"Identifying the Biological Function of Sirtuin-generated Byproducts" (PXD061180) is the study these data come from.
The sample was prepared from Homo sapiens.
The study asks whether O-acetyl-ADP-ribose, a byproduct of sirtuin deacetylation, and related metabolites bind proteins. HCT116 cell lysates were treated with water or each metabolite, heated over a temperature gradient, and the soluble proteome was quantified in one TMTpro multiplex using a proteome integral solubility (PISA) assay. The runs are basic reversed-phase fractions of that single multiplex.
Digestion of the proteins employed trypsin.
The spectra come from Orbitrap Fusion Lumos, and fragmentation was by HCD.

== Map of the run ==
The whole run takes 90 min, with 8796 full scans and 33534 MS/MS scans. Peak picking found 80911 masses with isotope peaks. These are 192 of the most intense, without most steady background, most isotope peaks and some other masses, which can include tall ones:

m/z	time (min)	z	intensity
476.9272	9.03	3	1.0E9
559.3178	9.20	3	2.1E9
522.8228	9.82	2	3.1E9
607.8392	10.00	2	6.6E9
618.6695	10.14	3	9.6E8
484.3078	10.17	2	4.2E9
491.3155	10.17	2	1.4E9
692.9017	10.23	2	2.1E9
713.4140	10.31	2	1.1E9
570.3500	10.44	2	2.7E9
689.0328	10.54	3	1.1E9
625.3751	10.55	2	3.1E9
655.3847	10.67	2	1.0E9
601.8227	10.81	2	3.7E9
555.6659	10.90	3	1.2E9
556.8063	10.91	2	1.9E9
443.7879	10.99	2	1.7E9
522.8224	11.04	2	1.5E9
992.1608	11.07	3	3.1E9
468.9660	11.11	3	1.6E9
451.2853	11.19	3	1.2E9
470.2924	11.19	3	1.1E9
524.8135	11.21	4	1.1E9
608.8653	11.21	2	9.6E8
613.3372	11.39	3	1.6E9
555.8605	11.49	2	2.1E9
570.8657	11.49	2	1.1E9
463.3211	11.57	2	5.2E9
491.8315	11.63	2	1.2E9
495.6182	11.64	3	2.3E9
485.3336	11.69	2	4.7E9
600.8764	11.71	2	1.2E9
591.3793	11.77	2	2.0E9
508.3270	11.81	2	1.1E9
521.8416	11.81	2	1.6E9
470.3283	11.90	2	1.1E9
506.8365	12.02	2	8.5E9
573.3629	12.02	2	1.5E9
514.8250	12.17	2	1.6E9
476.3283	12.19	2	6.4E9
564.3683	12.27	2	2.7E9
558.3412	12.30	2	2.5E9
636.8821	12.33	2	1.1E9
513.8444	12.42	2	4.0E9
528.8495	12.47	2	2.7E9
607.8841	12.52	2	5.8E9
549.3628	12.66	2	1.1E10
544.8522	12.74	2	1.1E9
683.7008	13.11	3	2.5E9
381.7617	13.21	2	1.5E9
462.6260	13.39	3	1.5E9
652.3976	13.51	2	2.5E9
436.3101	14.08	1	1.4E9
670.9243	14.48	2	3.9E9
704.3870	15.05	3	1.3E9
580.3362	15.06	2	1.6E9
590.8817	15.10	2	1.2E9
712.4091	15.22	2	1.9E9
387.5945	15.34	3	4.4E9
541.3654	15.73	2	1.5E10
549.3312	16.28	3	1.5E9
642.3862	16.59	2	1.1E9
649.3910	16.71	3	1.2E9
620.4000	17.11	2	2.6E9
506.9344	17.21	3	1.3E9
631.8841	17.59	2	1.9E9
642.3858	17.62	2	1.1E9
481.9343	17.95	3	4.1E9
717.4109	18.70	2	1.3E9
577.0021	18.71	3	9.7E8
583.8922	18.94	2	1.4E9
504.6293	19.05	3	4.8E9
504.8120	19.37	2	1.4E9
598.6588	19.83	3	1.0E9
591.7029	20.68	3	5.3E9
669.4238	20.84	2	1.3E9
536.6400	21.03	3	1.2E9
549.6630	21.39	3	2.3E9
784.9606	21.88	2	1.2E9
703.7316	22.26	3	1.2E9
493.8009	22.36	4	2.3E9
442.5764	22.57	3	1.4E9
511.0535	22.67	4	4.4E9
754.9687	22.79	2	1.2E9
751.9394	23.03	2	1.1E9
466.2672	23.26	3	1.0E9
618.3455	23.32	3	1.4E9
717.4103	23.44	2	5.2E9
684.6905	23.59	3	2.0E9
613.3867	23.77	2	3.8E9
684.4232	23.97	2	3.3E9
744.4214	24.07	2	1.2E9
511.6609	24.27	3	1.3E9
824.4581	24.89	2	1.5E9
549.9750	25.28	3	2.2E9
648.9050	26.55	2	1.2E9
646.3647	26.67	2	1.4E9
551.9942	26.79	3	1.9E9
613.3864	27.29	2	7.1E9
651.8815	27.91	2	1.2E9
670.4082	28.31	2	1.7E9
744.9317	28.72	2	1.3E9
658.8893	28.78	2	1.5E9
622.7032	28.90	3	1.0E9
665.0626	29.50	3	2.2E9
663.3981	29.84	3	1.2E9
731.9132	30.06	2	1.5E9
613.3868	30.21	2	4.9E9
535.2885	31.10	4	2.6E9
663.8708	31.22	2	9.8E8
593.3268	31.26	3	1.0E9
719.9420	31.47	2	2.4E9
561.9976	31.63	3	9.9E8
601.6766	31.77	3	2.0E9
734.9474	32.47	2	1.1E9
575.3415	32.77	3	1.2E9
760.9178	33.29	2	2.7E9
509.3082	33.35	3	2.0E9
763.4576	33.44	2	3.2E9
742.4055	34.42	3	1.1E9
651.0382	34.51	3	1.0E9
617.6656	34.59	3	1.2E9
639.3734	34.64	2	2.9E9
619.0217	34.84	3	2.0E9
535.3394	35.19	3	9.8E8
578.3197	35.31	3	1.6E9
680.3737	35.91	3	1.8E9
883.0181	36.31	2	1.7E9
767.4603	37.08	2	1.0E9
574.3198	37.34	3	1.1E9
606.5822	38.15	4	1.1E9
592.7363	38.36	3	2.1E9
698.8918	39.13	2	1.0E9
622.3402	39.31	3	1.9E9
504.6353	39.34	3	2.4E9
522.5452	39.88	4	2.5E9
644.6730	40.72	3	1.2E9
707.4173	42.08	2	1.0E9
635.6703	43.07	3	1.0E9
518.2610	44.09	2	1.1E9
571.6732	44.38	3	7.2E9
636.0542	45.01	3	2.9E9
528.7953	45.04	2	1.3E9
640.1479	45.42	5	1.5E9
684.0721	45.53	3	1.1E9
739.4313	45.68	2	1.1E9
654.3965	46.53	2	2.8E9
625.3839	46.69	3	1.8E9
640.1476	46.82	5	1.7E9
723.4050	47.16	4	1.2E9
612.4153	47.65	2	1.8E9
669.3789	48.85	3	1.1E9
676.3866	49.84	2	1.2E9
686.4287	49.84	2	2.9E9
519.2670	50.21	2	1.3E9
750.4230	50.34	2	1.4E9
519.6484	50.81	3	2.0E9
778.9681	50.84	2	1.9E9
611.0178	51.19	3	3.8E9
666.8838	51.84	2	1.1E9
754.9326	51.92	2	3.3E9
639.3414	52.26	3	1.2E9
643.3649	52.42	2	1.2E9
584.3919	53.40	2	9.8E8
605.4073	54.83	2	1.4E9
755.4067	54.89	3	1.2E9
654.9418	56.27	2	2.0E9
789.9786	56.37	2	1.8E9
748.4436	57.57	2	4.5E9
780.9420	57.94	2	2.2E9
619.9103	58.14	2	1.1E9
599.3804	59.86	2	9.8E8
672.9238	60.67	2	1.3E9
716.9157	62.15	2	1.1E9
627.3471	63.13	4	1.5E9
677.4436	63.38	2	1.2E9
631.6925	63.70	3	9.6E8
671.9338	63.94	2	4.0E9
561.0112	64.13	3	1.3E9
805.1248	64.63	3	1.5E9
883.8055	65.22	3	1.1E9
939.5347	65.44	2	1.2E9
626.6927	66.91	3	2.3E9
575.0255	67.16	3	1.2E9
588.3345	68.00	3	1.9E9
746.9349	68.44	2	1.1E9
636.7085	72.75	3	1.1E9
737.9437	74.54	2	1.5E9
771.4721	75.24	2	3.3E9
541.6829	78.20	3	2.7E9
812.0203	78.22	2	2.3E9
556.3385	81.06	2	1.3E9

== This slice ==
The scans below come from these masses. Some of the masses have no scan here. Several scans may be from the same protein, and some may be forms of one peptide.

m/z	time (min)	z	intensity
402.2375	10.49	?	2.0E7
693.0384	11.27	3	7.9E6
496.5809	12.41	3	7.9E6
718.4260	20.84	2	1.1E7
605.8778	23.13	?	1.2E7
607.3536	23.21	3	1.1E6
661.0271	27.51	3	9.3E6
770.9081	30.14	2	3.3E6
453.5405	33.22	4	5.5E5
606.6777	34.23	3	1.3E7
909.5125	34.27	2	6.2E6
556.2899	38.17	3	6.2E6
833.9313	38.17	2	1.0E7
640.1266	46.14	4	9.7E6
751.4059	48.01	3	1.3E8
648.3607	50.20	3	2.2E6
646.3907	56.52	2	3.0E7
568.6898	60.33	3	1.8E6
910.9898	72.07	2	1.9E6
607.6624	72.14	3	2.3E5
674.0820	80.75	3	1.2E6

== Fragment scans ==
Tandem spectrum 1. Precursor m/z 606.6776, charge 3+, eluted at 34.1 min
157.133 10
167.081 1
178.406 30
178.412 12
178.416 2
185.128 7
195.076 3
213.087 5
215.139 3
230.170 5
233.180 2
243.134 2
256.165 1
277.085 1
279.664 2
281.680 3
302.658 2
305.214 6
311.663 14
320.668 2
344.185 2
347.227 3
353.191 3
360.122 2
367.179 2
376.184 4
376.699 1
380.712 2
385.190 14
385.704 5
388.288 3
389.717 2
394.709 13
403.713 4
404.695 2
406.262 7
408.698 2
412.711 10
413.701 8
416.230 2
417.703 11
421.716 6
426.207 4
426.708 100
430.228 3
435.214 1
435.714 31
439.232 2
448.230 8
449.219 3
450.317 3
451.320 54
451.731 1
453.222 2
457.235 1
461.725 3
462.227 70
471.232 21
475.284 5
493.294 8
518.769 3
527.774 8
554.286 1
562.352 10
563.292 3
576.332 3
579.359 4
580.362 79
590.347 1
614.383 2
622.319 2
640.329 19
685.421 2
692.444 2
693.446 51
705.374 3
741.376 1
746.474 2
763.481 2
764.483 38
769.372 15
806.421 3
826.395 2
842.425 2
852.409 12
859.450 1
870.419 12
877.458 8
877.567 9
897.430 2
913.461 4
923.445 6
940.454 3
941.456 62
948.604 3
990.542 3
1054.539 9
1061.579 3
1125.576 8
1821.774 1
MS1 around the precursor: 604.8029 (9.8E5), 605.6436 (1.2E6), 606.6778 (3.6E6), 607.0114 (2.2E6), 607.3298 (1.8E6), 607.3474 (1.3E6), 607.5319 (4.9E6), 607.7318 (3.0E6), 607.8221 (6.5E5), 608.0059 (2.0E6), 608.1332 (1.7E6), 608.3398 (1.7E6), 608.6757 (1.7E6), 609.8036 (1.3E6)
Fragment assignments: y1 +K[+304.2071] (451.320), y2 +E (580.362), y3 +L (693.446), y3++ (347.227), y4 +A (764.483), y5 +L (877.567), y6 +A (948.604), b1 +[+304.2071]-T (406.262), b2 +S (493.294), b3 +M[+15.9949] (640.329), b4 +E (769.372), b5 +T (870.419), b6 +A (941.456), b7 +L (1054.539), b8 +A (1125.576), y2-H2O (562.352), y2-H2O++ (281.680), y4-H2O (746.474), b2-H2O (475.284), b3-CH4SO (576.332), b3-H2O (622.319), b4-CH4SO (705.374), b5-CH4SO (806.421), b5-H2O (852.409), b6-CH4SO (877.458), b6-H2O (923.445), b7-CH4SO (990.542), b8-CH4SO (1061.579), a4 (741.376), a5 (842.425), a6 (913.461), internal AL-CO (157.133), internal AL (185.128), internal LE-CO (215.139), internal LE (243.134), internal ALA (256.165), internal M[+15.9949]E (277.085), tag ion (305.214)
Peptide call: [+304.2071]-TSM[+15.9949]ETALALEK[+304.2071]
Posterior probability: 0.99
Protein: F-box only protein 22 (FBXO22, Q8NEZ5)

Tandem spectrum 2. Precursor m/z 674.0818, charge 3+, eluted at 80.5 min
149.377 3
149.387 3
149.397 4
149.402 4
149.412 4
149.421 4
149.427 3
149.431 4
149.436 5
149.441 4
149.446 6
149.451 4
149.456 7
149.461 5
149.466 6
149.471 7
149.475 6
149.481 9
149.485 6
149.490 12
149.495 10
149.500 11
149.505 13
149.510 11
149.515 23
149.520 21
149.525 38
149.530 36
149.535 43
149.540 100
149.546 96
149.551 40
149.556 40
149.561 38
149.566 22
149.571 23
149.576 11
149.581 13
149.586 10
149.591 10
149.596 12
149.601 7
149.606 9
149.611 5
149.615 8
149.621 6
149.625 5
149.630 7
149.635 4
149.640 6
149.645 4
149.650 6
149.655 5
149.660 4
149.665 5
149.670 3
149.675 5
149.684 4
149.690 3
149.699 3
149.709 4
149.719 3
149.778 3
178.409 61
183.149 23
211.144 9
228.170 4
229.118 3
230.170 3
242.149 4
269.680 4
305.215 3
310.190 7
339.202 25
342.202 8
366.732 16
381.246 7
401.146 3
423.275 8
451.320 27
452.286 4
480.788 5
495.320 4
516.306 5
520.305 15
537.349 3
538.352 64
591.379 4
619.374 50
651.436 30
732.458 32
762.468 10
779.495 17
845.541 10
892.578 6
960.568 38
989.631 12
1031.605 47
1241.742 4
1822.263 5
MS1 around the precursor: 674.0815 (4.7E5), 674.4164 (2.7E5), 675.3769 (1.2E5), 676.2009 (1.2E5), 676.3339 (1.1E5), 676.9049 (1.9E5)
Fragment assignments: y1 +K[+304.2071] (451.320), y2 +S (538.352), y2++ (269.680), y3 +L (651.436), y4 +Q (779.495), y5 +I (892.578), y6 +P (989.631), y6++ (495.320), b2 +[+304.2071]-SQ (520.305), b3 +V (619.374), b4 +L (732.458), b5 +L (845.541), b6 +D (960.568), b7 +A (1031.605), b9 +PI (1241.742), y4-NH3 (762.468), y4-H2O++ (381.246), a3 (591.379), internal PIQ (339.202), internal LLD (342.202), internal PIQL (452.286), tag ion (305.215)
Peptide call: [+304.2071]-SQVLLDAPIQLSK[+304.2071]
Posterior probability: 0.99
Protein: ATP-binding cassette sub-family F member 3 (ABCF3, Q9NUQ8)

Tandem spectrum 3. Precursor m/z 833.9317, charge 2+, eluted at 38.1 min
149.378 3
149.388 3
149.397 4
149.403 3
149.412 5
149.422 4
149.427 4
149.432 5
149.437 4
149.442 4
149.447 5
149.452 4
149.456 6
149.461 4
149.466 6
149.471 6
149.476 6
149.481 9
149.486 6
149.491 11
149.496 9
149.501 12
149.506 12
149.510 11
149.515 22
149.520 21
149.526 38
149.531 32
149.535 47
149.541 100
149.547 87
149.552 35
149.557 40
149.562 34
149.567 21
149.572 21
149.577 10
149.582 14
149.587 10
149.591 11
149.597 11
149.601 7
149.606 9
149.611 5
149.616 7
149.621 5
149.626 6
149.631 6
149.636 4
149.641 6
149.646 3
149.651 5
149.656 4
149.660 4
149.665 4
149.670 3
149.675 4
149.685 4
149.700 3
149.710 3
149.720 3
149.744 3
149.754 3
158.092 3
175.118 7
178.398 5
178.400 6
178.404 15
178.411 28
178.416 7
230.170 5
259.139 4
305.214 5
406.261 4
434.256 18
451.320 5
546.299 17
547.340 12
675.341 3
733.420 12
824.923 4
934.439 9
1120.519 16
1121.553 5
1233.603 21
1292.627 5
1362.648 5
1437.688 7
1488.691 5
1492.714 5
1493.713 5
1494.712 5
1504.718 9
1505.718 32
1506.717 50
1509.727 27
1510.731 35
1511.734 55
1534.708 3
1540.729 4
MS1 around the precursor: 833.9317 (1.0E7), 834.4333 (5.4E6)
Fragment assignments: y1 +R (175.118), y6 (546.299), y7 +E (675.341), y9 +VC[+57.0215] (934.439), y10 +W (1120.519), y11 +L (1233.603), b1 +[+304.2071]-E (434.256), b2 +L (547.340), b3 +W (733.420), b6 +VC[+57.0215]E (1121.553), b9 +GGG (1292.627), y1-NH3 (158.092), y2-NH3 (259.139), a1 (406.261), precursor-H2O++ (824.923), tag ion (305.214)
Peptide call: [+304.2071]-ELWVC[+57.0215]EGGGVTR
Posterior probability: 0.90
Protein: ATP-binding cassette sub-family F member 3 (ABCF3, Q9NUQ8)

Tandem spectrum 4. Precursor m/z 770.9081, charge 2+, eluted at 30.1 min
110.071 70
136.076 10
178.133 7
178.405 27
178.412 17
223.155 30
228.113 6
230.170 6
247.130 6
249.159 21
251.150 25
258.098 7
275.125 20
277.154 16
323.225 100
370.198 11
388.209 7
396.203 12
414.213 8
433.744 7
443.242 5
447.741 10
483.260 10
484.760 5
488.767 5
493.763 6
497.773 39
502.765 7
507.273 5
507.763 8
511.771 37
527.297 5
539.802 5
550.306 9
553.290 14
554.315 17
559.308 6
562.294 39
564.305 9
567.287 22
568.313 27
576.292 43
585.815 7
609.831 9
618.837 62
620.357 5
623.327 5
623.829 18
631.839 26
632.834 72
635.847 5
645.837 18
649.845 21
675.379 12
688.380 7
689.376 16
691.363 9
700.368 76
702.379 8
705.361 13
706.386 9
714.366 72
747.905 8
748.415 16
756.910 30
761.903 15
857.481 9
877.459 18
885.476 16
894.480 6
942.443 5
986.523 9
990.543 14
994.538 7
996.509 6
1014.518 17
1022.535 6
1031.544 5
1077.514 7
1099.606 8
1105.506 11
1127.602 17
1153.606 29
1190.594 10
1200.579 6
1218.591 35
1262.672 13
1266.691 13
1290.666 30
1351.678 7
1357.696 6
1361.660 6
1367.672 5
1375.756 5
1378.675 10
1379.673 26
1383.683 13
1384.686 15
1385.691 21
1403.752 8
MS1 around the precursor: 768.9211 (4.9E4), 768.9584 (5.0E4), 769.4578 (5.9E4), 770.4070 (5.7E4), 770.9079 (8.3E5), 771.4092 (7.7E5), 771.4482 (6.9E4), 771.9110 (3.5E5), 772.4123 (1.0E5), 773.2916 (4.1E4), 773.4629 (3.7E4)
Fragment assignments: nothing assigned
Peptide call: unknown

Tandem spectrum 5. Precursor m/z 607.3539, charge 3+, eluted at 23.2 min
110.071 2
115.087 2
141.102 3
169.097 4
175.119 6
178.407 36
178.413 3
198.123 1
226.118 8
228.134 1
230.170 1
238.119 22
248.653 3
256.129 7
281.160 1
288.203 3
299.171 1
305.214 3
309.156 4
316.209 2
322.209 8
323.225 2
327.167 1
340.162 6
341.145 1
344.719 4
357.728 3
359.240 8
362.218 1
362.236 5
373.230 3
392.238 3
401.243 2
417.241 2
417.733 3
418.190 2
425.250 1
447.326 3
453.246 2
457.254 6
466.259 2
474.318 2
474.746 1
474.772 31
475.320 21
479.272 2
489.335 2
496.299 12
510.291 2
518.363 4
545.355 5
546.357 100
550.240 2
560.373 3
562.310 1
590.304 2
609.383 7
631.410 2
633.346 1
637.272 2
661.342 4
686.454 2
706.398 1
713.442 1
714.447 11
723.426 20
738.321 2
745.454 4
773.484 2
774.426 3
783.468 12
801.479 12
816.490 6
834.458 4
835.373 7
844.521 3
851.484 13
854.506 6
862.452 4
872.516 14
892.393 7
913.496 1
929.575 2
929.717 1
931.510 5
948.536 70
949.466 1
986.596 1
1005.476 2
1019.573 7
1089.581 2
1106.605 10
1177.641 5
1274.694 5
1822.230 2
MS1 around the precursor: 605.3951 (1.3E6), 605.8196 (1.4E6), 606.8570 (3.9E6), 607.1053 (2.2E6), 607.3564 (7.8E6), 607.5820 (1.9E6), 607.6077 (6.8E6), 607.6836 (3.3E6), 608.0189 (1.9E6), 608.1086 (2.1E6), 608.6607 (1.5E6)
Fragment assignments: y1 +R (175.119), y2 +I (288.203), y3 +A (359.240), y4 +H (496.299), y4++ (248.653), y5 +L (609.383), y6 +N (723.426), y6++ (362.218), y7 +Q (851.484), y8 +P (948.536), y8++ (474.772), y9 +A (1019.573), y9++ (510.291), y10 +S (1106.605), y11 +A (1177.641), y12 +P (1274.694), b1 +[+304.2071]-G (362.236), b2 +L (475.320), b3 +A (546.357), b5 +PA (714.447), b6 +S (801.479), b7 +A (872.516), y4-NH3 (479.272), y6-NH3 (706.398), y7-NH3 (834.458), y7-NH3++ (417.733), y8-NH3 (931.510), y8-NH3++ (466.259), y10-NH3 (1089.581), b6-H2O (783.468), b7-H2O (854.506), a2 (447.326), a3 (518.363), a5 (686.454), a6 (773.484), a7 (844.521), internal AP-CO (141.102), internal AP (169.097), internal PQ-CO (198.123), internal PQ (226.118), internal NL (228.134), internal PAS-H2O (238.119), internal PAS (256.129), internal APAS (327.167), internal PQN (340.162), internal PQNL (453.246), internal PQNLH (590.304), internal PQNLHA (661.342), imm(H) (110.071), tag ion (305.214)
Peptide call: [+304.2071]-GLAPASAPQNLHAIR
Posterior probability: 0.99
Protein: Tyrosine-protein kinase receptor TYRO3 (TYRO3, Q06418)

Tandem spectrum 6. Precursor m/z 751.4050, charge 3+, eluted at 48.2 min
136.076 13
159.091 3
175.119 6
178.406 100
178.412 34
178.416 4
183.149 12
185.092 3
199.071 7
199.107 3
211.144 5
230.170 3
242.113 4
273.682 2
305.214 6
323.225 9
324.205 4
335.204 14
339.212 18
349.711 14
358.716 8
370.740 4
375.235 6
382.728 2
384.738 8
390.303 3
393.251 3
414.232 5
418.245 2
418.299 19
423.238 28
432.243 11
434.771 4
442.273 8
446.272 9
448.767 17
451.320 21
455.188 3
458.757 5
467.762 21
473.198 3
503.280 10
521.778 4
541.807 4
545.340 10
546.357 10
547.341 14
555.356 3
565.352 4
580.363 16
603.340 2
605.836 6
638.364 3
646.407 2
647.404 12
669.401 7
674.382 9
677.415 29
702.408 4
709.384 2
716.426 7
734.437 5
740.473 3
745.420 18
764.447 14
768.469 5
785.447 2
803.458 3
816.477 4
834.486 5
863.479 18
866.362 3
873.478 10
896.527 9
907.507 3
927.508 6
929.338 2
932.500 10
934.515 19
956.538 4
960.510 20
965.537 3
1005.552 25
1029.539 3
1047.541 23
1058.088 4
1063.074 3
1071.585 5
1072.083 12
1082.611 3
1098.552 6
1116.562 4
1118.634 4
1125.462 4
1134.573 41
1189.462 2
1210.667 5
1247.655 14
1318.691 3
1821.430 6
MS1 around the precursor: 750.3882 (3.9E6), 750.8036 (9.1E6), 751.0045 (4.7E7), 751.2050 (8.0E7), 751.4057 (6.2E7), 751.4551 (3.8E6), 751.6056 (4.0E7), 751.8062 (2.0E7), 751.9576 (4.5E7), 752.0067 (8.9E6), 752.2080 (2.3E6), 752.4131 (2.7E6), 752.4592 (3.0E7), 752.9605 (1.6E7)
Fragment assignments: y1 +R (175.119), y3 +SL (375.235), y4 +A (446.272), y5 +V (545.340), y6 +E (674.382), y7 +A (745.420), y8 +Q (873.478), y9 +S (960.510), y10 +S (1047.541), y11 +S (1134.573), y12 +L (1247.655), y13 +A (1318.691), b1 +[+304.2071]-L (418.299), b2 +Q (546.357), b3 +T (647.404), b4 +S (734.437), b5 +E (863.479), b6 +A (934.515), b7 +A (1005.552), b8 +L (1118.634), y10-H2O (1029.539), y11-H2O (1116.562), b4-H2O (716.426), a1 (390.303), tag ion (305.214)
Peptide call: [+304.2071]-LQTSEAALSSSQAEVASLR
Posterior probability: 0.99
Protein: Kinesin-like protein KIFC1 (KIFC1, Q9BW19)

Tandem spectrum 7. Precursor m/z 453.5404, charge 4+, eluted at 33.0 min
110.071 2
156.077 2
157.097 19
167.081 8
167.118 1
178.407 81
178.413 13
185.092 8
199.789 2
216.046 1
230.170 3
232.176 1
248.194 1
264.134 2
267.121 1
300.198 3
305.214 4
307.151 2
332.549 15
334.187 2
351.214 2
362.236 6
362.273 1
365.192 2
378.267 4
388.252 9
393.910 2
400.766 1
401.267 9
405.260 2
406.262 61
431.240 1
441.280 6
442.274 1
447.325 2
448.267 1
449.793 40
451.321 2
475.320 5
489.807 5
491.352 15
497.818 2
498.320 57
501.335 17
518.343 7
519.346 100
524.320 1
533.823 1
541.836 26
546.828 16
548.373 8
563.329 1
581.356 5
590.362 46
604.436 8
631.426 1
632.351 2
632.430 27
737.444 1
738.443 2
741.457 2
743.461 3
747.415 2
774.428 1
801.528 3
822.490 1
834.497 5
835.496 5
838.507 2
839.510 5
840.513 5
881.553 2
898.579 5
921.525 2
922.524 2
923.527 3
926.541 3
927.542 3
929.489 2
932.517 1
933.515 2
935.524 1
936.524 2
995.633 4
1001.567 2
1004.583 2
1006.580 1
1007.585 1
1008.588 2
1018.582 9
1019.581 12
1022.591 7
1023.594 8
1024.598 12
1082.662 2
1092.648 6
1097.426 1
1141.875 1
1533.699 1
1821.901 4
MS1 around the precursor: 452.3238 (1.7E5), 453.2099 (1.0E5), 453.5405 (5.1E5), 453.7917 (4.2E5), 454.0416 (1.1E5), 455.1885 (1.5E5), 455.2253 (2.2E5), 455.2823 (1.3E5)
Fragment assignments: y1 +K[+304.2071] (451.321), y2 +P (548.373), y4 +PR (801.528), y4++ (401.267), y5 +P (898.579), y5++ (449.793), y5+++ (300.198), y6 +P (995.633), y6++ (498.320), y6+++ (332.549), y7 +S (1082.662), y7++ (541.836), y8++ +P (590.362), y8+++ (393.910), b1 +[+304.2071]-T (406.262), b2 +L (519.346), b3 +I (632.430), y5-NH3 (881.553), y5-NH3++ (441.280), y6-NH3++ (489.807), y8-H2O++ (581.356), b2-H2O (501.335), a1 (378.267), a2 (491.352), a3 (604.436), internal PS-CO (157.097), internal PS-H2O (167.081), internal PS (185.092), internal PPR (351.214), internal PPPR (448.267), internal PSPPPR (632.351), tag ion (305.214)
Peptide call: [+304.2071]-TLIPSPPPRPK[+304.2071]
Posterior probability: 0.99
Protein: ADP-ribosylation factor-binding protein GGA3 (GGA3, Q9NZ52)

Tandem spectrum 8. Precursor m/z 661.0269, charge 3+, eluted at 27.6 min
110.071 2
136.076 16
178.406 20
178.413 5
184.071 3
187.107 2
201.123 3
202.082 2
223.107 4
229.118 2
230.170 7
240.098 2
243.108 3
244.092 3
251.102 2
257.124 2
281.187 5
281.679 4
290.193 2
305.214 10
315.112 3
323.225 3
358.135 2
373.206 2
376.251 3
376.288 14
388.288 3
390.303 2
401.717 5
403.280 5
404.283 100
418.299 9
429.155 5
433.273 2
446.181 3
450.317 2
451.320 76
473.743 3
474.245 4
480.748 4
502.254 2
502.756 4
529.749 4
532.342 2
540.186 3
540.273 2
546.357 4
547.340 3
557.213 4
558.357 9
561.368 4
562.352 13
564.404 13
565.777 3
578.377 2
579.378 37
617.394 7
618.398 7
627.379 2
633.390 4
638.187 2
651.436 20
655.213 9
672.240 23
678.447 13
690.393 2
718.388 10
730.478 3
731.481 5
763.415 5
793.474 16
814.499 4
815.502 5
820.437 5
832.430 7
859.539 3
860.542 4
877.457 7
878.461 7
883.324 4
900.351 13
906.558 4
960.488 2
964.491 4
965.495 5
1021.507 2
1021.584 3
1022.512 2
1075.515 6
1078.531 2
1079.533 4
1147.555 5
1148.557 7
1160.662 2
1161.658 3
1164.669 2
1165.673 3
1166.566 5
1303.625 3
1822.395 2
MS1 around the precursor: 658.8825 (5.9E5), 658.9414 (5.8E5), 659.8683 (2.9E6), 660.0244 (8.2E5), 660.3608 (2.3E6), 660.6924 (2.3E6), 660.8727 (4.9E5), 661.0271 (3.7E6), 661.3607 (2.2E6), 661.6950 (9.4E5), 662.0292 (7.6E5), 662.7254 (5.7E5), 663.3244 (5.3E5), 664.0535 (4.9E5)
Fragment assignments: y1 +K[+304.2071] (451.320), y2 +Q (579.378), y2++ (290.193), y3 +V (678.447), y4 +D (793.474), y5 +L (906.558), y6 +D (1021.584), b1 +[+304.2071]-V (404.283), b3 +PG (558.357), b4 +C[+57.0215] (718.388), b5 +N (832.430), b6 +Q (960.488), b7 +D (1075.515), b9 +LD (1303.625), y2-H2O (561.368), y2-NH3 (562.352), y2-NH3++ (281.679), a1 (376.288), a4 (690.393), internal DL-CO (201.123), internal DL (229.118), internal NQ (243.108), internal QD (244.092), internal PGC[+57.0215] (315.112), internal NQD (358.135), internal PGC[+57.0215]N (429.155), internal PGC[+57.0215]NQ (557.213), internal PGC[+57.0215]NQD (672.240), tag ion (305.214)
Peptide call: [+304.2071]-VPGC[+57.0215]NQDLDVQK[+304.2071]
Posterior probability: 0.99
Protein: Adrenocortical dysplasia protein homolog (ACD, Q96AP0)

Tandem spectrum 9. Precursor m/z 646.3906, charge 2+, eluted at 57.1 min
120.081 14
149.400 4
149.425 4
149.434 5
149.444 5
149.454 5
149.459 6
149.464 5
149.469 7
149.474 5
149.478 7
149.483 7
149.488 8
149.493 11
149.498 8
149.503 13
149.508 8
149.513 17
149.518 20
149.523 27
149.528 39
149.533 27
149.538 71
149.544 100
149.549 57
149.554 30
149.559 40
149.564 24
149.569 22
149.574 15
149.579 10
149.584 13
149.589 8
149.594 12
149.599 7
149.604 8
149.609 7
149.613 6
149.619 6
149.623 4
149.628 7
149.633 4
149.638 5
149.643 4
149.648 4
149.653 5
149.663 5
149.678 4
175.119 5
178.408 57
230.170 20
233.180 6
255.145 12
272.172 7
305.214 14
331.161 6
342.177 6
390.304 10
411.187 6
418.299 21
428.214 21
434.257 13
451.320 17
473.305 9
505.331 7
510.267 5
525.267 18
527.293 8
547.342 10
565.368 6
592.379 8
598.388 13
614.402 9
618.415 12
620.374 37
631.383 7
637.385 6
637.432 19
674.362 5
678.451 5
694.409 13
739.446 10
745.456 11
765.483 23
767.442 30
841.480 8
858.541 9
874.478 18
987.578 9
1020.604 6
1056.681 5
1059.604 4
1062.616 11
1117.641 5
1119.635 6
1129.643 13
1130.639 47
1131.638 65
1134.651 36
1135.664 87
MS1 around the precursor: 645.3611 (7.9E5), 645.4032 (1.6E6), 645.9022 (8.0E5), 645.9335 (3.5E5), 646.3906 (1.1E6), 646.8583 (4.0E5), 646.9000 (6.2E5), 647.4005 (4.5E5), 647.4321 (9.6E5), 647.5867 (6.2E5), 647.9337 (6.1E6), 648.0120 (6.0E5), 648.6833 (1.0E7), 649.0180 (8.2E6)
Fragment assignments: y1 +R (175.119), y2 +P (272.172), y5 +PAS (527.293), y6 +F (674.362), y8 +SL (874.478), b1 +[+304.2071]-L (418.299), b2 +S (505.331), b3 +L (618.415), b4 +F (765.483), b7 +PAS (1020.604), y2-NH3 (255.145), y3-NH3 (342.177), y5-NH3 (510.267), a1 (390.304), precursor-H2O++ (637.385), imm(F) (120.081), tag ion (305.214)
Peptide call: [+304.2071]-LSLFPASPR
Posterior probability: 0.90
Protein: Pleckstrin homology-like domain family A member 2 (PHLDA2, Q53GA4)

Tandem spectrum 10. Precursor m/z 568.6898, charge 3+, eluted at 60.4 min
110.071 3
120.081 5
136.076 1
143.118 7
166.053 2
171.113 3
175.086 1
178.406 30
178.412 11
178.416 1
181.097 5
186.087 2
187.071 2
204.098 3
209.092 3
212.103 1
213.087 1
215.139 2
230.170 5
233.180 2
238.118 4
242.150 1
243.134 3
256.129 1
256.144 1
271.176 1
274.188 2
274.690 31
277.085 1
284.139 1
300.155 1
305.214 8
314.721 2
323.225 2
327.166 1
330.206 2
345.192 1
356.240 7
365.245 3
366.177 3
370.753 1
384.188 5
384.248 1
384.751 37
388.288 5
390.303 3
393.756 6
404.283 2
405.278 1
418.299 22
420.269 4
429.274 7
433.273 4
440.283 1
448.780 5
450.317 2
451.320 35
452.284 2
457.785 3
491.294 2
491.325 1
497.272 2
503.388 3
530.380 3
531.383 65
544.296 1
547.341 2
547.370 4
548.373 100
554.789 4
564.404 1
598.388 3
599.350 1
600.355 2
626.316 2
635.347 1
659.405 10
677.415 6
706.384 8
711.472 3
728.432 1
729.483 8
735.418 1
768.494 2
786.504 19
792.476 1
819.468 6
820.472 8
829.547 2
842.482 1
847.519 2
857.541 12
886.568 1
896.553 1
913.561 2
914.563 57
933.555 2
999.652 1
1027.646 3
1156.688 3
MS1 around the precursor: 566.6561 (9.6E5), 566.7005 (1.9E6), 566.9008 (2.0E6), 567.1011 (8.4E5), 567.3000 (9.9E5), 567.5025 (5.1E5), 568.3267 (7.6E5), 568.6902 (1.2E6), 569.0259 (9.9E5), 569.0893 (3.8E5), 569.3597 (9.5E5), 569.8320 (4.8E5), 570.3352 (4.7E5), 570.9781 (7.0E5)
Fragment assignments: y1 +K[+304.2071] (451.320), y2 +P (548.373), y2++ (274.690), y3 +E (677.415), y5 +GL (847.519), b1 +[+304.2071]-L (418.299), b2 +L (531.383), b4 +PT (729.483), b5 +G (786.504), b6 +A (857.541), b7 +G (914.563), b8 +L (1027.646), b9 +E (1156.688), y3-H2O (659.405), y3-H2O++ (330.206), b4-H2O (711.472), b5-H2O (768.494), b7-H2O (896.553), a1 (390.303), a2 (503.388), a6 (829.547), a7 (886.568), a8 (999.652), internal GL-CO (143.118), internal GL (171.113), internal GAG (186.087), internal LE-CO (215.139), internal PTG-H2O (238.118), internal AGL (242.150), internal LE (243.134), internal PTG (256.129), internal GLE (300.155), internal PTGA (327.166), internal PTGAG (384.188), internal PTGAGL (497.272), tag ion (305.214)
Peptide call: [+304.2071]-LLPTGAGLEPK[+304.2071]
Posterior probability: 0.99
Protein: Anion exchange protein 2 (SLC4A2, P04920)

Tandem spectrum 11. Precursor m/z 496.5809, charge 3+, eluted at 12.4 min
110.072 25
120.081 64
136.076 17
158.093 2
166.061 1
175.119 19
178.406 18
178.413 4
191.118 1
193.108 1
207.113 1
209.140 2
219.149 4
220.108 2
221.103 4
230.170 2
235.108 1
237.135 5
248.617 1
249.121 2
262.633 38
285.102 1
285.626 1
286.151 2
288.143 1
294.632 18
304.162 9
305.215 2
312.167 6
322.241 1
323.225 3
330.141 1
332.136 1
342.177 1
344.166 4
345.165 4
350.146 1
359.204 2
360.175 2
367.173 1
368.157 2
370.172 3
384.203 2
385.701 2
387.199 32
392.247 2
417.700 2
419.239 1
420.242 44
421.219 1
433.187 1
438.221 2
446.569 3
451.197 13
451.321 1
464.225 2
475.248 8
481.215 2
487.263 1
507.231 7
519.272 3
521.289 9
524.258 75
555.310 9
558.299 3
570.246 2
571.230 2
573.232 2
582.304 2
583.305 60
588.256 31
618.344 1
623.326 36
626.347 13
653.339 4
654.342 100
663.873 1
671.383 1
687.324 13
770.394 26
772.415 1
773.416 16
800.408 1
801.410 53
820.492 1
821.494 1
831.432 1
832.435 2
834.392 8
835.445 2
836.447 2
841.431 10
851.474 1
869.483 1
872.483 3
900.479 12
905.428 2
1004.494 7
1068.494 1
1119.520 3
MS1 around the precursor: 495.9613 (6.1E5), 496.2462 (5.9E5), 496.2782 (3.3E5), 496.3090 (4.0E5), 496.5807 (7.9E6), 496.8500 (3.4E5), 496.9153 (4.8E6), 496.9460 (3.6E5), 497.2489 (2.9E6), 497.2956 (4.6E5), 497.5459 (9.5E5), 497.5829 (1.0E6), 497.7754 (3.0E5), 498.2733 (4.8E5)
Fragment assignments: y1 +R (175.119), y2 +E (304.162), y3 +M[+15.9949] (451.197), y4 +H (588.256), y4++ (294.632), y5 +V (687.324), y5++ (344.166), y6 +F (834.392), y6++ (417.700), y7 +A (905.428), y8 +Y (1068.494), b1 +[+304.2071]-D (420.242), b2 +Y (583.305), b3 +A (654.342), b4 +F (801.410), b5 +V (900.479), b6++ +H (519.272), y1-NH3 (158.093), y2-H2O (286.151), y3-CH4SO (387.199), y3-H2O (433.187), y4-CH4SO (524.258), y4-H2O (570.246), y4-NH3 (571.230), y4-CH4SO++ (262.633), y4-H2O++ (285.626), y5-CH4SO (623.326), y5-CH4SO++ (312.167), y6-CH4SO (770.394), y6-CH4SO++ (385.701), y7-CH4SO (841.431), y8-CH4SO (1004.494), a1 (392.247), a2 (555.310), a3 (626.347), a4 (773.416), a5 (872.483), precursor-CH4SO+++ (475.248), internal YA-CO (207.113), internal VH-CO (209.140), internal YA (235.108), internal VH (237.135), internal HM[+15.9949] (285.102), internal FVH (384.203), imm(H) (110.072), imm(F) (120.081), imm(Y) (136.076), tag ion (305.215)
Peptide call: [+304.2071]-DYAFVHM[+15.9949]ER
Posterior probability: 0.99
Protein: RNA-binding protein 4B (RBM4B, Q9BQ04) (or a close relative)

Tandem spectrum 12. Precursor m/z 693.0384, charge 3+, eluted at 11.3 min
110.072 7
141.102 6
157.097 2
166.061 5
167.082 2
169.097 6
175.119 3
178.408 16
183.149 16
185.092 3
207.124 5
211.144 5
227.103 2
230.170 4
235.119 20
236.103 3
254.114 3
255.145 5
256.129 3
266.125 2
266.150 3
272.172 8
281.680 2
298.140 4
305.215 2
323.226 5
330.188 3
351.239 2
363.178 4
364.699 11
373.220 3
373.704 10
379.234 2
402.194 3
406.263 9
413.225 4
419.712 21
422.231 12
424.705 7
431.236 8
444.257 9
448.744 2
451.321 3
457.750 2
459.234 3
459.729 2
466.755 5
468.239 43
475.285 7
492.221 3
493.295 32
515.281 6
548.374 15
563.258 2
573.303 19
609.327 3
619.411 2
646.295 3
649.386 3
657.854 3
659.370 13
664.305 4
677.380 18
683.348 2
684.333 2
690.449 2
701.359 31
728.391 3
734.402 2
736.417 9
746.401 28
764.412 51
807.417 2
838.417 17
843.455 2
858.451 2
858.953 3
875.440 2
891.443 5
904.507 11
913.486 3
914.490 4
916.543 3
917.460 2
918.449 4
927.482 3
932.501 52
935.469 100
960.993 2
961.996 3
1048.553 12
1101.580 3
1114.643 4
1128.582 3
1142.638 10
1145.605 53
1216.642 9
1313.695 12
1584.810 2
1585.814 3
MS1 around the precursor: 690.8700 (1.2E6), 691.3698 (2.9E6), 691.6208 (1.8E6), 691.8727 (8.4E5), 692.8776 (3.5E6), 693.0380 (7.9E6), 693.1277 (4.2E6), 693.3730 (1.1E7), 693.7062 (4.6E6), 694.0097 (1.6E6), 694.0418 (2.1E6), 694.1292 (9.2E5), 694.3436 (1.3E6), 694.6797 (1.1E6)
Fragment assignments: y1 +R (175.119), y2 +P (272.172), y3 +T (373.220), y4 +A (444.257), y5 +E (573.303), y6 +Q (701.359), y7 +H (838.417), y7++ (419.712), y8 +P (935.469), y8++ (468.239), y9 +L (1048.553), y10 +P (1145.605), y11 +A (1216.642), y12 +P (1313.695), y15 +PSS (1584.810), b1 +[+304.2071]-T (406.263), b2 +S (493.295), b4 +PS (677.380), b5 +S (764.412), b7 +PA (932.501), b9 +PL (1142.638), y2-NH3 (255.145), y6-H2O (683.348), y6-NH3 (684.333), y8-H2O (917.460), y8-NH3 (918.449), y8-H2O++ (459.234), y8-NH3++ (459.729), y10-NH3 (1128.582), b2-H2O (475.285), b4-H2O (659.370), b5-H2O (746.401), b6-H2O (843.455), b7-H2O (914.490), a4 (649.386), a5 (736.417), a7 (904.507), a9 (1114.643), internal PA-CO (141.102), internal SP-CO (157.097), internal SP-H2O (167.082), internal PA (169.097), internal PL-CO (183.149), internal SP (185.092), internal PH-CO (207.124), internal PL (211.144), internal PH (235.119), internal SPA (256.129), internal HQ (266.125), internal PAP (266.150), internal PHQ (363.178), internal PAPL (379.234), internal PHQE (492.221), internal PHQEA (563.258), internal PHQEAT (664.305), imm(H) (110.072), tag ion (305.215), y15 isotope (1585.814)
Peptide call: [+304.2071]-TSPSSPAPLPHQEATPR
Posterior probability: 0.99
Protein: Anion exchange protein 2 (SLC4A2, P04920)

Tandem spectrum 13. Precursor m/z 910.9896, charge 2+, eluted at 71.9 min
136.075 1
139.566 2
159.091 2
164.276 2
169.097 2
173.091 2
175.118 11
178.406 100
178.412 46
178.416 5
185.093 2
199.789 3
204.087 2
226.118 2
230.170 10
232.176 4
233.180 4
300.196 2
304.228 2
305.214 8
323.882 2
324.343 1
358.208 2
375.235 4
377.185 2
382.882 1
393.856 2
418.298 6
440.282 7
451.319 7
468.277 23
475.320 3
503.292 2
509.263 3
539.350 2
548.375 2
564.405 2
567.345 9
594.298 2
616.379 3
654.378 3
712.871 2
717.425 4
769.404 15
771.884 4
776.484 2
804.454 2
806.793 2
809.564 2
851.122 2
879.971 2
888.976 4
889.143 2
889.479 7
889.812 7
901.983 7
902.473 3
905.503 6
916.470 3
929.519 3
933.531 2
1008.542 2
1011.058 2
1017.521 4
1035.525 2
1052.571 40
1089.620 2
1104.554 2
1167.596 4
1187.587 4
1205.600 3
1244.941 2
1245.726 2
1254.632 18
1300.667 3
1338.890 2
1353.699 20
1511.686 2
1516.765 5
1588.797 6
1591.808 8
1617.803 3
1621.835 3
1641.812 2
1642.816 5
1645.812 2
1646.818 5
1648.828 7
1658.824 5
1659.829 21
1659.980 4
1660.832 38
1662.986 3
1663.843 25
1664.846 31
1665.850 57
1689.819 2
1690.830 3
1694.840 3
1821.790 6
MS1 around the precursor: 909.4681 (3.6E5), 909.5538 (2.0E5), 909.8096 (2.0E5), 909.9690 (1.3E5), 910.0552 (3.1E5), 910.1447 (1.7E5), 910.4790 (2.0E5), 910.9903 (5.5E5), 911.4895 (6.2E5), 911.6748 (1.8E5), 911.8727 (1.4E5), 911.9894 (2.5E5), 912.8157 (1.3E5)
Fragment assignments: y1 +R (175.118), y3 +SI (375.235), y4 +Q (503.292), y5 +L (616.379), y6 +T (717.425), y7 +S (804.454), y8 +T (905.503), y9 +F (1052.571), y10 +D (1167.596), y11 +S (1254.632), y12 +V (1353.699), b1 +[+304.2071]-Y (468.277), b2 +V (567.345), b3 +S (654.378), b4 +D (769.404), b5 +F (916.470), b6 +T (1017.521), b7 +S (1104.554), b8 +T (1205.600), y3-NH3 (358.208), b8-H2O (1187.587), b9-H2O (1300.667), a1 (440.282), a2 (539.350), precursor-H2O++ (901.983), precursor-NH3++ (902.473), imm(Y) (136.075), tag ion (305.214)
Peptide call: [+304.2071]-YVSDFTSTLQSIR
Posterior probability: 0.99
Protein: Conserved oligomeric Golgi complex subunit 7 (COG7, P83436)

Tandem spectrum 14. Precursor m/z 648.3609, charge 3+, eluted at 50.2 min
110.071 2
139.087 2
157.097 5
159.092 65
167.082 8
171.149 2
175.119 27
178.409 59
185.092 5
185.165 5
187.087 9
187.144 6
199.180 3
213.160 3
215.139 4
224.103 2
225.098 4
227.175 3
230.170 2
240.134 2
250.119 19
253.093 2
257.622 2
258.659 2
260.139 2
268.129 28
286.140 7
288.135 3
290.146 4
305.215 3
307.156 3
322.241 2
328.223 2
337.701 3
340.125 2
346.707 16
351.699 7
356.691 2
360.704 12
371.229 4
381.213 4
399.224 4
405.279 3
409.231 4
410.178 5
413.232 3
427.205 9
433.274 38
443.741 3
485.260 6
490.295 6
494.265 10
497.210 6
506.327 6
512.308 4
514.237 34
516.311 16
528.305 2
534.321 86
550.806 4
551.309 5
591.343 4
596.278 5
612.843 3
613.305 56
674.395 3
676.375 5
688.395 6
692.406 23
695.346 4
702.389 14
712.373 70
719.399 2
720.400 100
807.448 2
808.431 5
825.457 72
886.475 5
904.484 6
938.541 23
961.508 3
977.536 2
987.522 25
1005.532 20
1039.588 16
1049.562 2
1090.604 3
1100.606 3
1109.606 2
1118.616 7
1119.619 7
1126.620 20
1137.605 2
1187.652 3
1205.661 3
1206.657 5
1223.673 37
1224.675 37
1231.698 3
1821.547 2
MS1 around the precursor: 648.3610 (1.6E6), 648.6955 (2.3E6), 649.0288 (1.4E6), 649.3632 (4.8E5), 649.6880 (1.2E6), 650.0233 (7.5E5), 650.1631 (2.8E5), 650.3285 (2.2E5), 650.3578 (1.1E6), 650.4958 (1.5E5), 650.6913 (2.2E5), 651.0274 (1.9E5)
Fragment assignments: y1 +R (175.119), y2 +D (290.146), y3 +H (427.205), y4 +S (514.237), y4++ (257.622), y5 +V (613.305), y5++ (307.156), y6 +V (712.373), y6++ (356.691), y7 +L (825.457), y7++ (413.232), y8 +I (938.541), y9 +T (1039.588), y10 +S (1126.620), y11 +P (1223.673), b1 +[+304.2071]-Q (433.274), b2 +T (534.321), b3 +W (720.400), b5 +PS (904.484), b6 +T (1005.532), b7 +I (1118.616), b8 +L (1231.698), y3-NH3 (410.178), y4-NH3 (497.210), y5-NH3 (596.278), y6-NH3 (695.346), y7-H2O (807.448), y7-NH3 (808.431), y11-H2O (1205.661), y11-NH3 (1206.657), b2-H2O (516.311), b3-H2O (702.389), b5-H2O (886.475), b6-H2O (987.522), b7-H2O (1100.606), a1 (405.279), a2 (506.327), a3 (692.406), a6 (977.536), internal PS-CO (157.097), internal PS-H2O (167.082), internal PS (185.092), internal LV-CO (185.165), internal TI-CO (187.144), internal IL-CO (199.180), internal LV (213.160), internal TI (215.139), internal SH (225.098), internal IL (227.175), internal HD (253.093), internal TW-CO (260.139), internal PST-H2O (268.129), internal PST (286.140), internal TW (288.135), internal TIL (328.223), internal SHD (340.125), internal PSTI (399.224), internal PSTIL (512.308), imm(H) (110.071), imm(W) (159.092), tag ion (305.215), b7 isotope (1119.619), y11 isotope (1224.675)
Peptide call: [+304.2071]-QTWPSTILVVSHDR
Posterior probability: 0.99
Protein: ATP-binding cassette sub-family F member 3 (ABCF3, Q9NUQ8)

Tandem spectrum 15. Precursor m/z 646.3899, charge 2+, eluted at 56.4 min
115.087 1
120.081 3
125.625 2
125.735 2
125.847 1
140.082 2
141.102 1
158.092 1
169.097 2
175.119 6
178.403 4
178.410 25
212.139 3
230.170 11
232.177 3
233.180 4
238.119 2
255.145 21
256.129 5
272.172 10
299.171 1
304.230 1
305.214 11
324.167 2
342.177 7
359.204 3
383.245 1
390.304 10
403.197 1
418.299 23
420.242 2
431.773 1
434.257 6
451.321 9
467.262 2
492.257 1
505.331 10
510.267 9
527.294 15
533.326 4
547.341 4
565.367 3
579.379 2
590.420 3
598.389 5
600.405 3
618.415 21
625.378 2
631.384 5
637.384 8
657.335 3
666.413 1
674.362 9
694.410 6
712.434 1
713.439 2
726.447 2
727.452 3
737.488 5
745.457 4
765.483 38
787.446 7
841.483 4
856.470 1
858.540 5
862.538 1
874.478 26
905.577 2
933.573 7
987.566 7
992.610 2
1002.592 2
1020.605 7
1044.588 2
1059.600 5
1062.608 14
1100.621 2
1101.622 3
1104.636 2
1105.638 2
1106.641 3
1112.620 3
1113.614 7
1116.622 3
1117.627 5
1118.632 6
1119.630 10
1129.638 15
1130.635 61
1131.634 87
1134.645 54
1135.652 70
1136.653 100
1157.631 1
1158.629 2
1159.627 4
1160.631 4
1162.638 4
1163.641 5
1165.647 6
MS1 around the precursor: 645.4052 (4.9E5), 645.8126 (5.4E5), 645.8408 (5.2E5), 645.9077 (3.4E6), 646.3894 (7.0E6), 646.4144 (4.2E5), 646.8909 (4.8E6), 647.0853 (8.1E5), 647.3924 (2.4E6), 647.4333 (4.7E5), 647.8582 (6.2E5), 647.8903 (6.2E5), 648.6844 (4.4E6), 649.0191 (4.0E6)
Same precursor as scan 9. Recurring here: scan 9's b3, b4, b7, y1, y2, y5, y6 and y8.
Fragment assignments: y1 +R (175.119), y2 +P (272.172), y3 +S (359.204), y5 +PA (527.294), y6 +F (674.362), y7 +L (787.446), y8 +S (874.478), b1 +[+304.2071]-L (418.299), b2 +S (505.331), b3 +L (618.415), b4 +F (765.483), b5 +P (862.538), b6 +A (933.573), b7 +S (1020.605), y1-NH3 (158.092), y2-NH3 (255.145), y3-NH3 (342.177), y5-NH3 (510.267), y6-NH3 (657.335), y8-H2O (856.470), b3-H2O (600.405), b7-H2O (1002.592), a1 (390.304), a3 (590.420), a4 (737.488), a6 (905.577), a7 (992.610), precursor-H2O++ (637.384), internal PAS-H2O (238.119), internal PAS (256.129), internal FPAS (403.197), imm(F) (120.081), tag ion (305.214)
Peptide call: [+304.2071]-LSLFPASPR
Posterior probability: 0.99
Protein: Pleckstrin homology-like domain family A member 2 (PHLDA2, Q53GA4)

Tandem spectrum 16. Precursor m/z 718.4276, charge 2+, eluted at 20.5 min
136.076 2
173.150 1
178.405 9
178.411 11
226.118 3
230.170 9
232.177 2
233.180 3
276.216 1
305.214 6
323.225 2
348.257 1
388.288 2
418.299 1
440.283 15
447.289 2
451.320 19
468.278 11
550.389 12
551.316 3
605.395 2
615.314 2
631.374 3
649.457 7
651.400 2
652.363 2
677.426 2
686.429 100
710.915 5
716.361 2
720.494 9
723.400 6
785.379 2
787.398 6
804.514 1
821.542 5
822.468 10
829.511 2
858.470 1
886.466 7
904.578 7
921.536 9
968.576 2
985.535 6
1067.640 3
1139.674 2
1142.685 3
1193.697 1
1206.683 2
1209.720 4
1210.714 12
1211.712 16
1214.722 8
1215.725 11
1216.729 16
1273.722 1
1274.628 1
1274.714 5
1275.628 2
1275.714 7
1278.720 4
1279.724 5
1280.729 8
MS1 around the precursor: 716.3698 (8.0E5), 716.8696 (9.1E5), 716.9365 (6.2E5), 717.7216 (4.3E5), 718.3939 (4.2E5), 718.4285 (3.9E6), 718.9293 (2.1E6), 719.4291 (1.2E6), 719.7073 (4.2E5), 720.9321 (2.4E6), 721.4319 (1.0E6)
Fragment assignments: y1 +K[+304.2071] (451.320), y2 +V (550.389), y3 +V (649.457), y4 +A (720.494), y5 +T (821.542), y6 +M[+15.9949] (968.576), b1 +[+304.2071]-Y (468.278), b2 +M[+15.9949] (615.314), b3 +T (716.361), b4 +A (787.398), b5 +V (886.466), b6 +V (985.535), y5-NH3 (804.514), y6-CH4SO (904.578), b2-CH4SO (551.316), b3-CH4SO (652.363), b4-CH4SO (723.400), b5-CH4SO (822.468), b6-CH4SO (921.536), a1 (440.283), a5 (858.470), precursor-CH4SO++ (686.429), imm(Y) (136.076), tag ion (305.214)
Peptide call: [+304.2071]-YM[+15.9949]TAVVK[+304.2071]
Posterior probability: 0.99
Protein: Cytochrome b-245 light chain (CYBA, P13498)

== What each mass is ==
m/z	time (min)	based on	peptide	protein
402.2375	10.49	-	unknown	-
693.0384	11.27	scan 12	[+304.2071]-TSPSSPAPLPHQEATPR	SLC4A2
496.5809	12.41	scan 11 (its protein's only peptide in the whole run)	[+304.2071]-DYAFVHM[+15.9949]ER	RBM4B (or a close relative) (rests on one peptide)
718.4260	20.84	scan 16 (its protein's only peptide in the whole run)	[+304.2071]-YM[+15.9949]TAVVK[+304.2071]	CYBA (rests on one peptide)
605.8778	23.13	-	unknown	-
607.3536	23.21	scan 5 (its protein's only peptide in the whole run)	[+304.2071]-GLAPASAPQNLHAIR	TYRO3 (rests on one peptide)
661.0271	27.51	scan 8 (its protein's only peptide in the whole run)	[+304.2071]-VPGC[+57.0215]NQDLDVQK[+304.2071]	ACD (rests on one peptide)
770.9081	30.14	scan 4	unknown	-
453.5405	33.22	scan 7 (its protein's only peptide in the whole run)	[+304.2071]-TLIPSPPPRPK[+304.2071]	GGA3 (rests on one peptide)
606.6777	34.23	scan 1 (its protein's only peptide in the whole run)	[+304.2071]-TSM[+15.9949]ETALALEK[+304.2071]	FBXO22 (rests on one peptide)
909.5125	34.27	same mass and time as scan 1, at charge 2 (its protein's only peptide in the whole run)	[+304.2071]-TSM[+15.9949]ETALALEK[+304.2071]	FBXO22 (rests on one peptide)
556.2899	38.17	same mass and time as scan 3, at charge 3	[+304.2071]-ELWVC[+57.0215]EGGGVTR	ABCF3
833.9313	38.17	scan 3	[+304.2071]-ELWVC[+57.0215]EGGGVTR	ABCF3
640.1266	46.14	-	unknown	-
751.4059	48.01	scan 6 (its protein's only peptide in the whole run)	[+304.2071]-LQTSEAALSSSQAEVASLR	KIFC1 (rests on one peptide)
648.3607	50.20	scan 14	[+304.2071]-QTWPSTILVVSHDR	ABCF3
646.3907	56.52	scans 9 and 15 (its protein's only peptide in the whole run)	[+304.2071]-LSLFPASPR	PHLDA2 (rests on one peptide)
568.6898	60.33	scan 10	[+304.2071]-LLPTGAGLEPK[+304.2071]	SLC4A2
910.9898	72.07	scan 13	[+304.2071]-YVSDFTSTLQSIR	COG7
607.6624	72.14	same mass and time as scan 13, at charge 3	[+304.2071]-YVSDFTSTLQSIR	COG7
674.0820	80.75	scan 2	[+304.2071]-SQVLLDAPIQLSK[+304.2071]	ABCF3

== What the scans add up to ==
- Scans 2, 3 and 14: 3 peptides of ATP-binding cassette sub-family F member 3 (ABCF3, Q9NUQ8). These scans cover residues 83-95, 371-384 and 676-687 of its 709 residues.
- Scans 10 and 12: 2 peptides of Anion exchange protein 2 (SLC4A2, P04920). These scans cover residues 169-185 and 643-653 of its 1241 residues.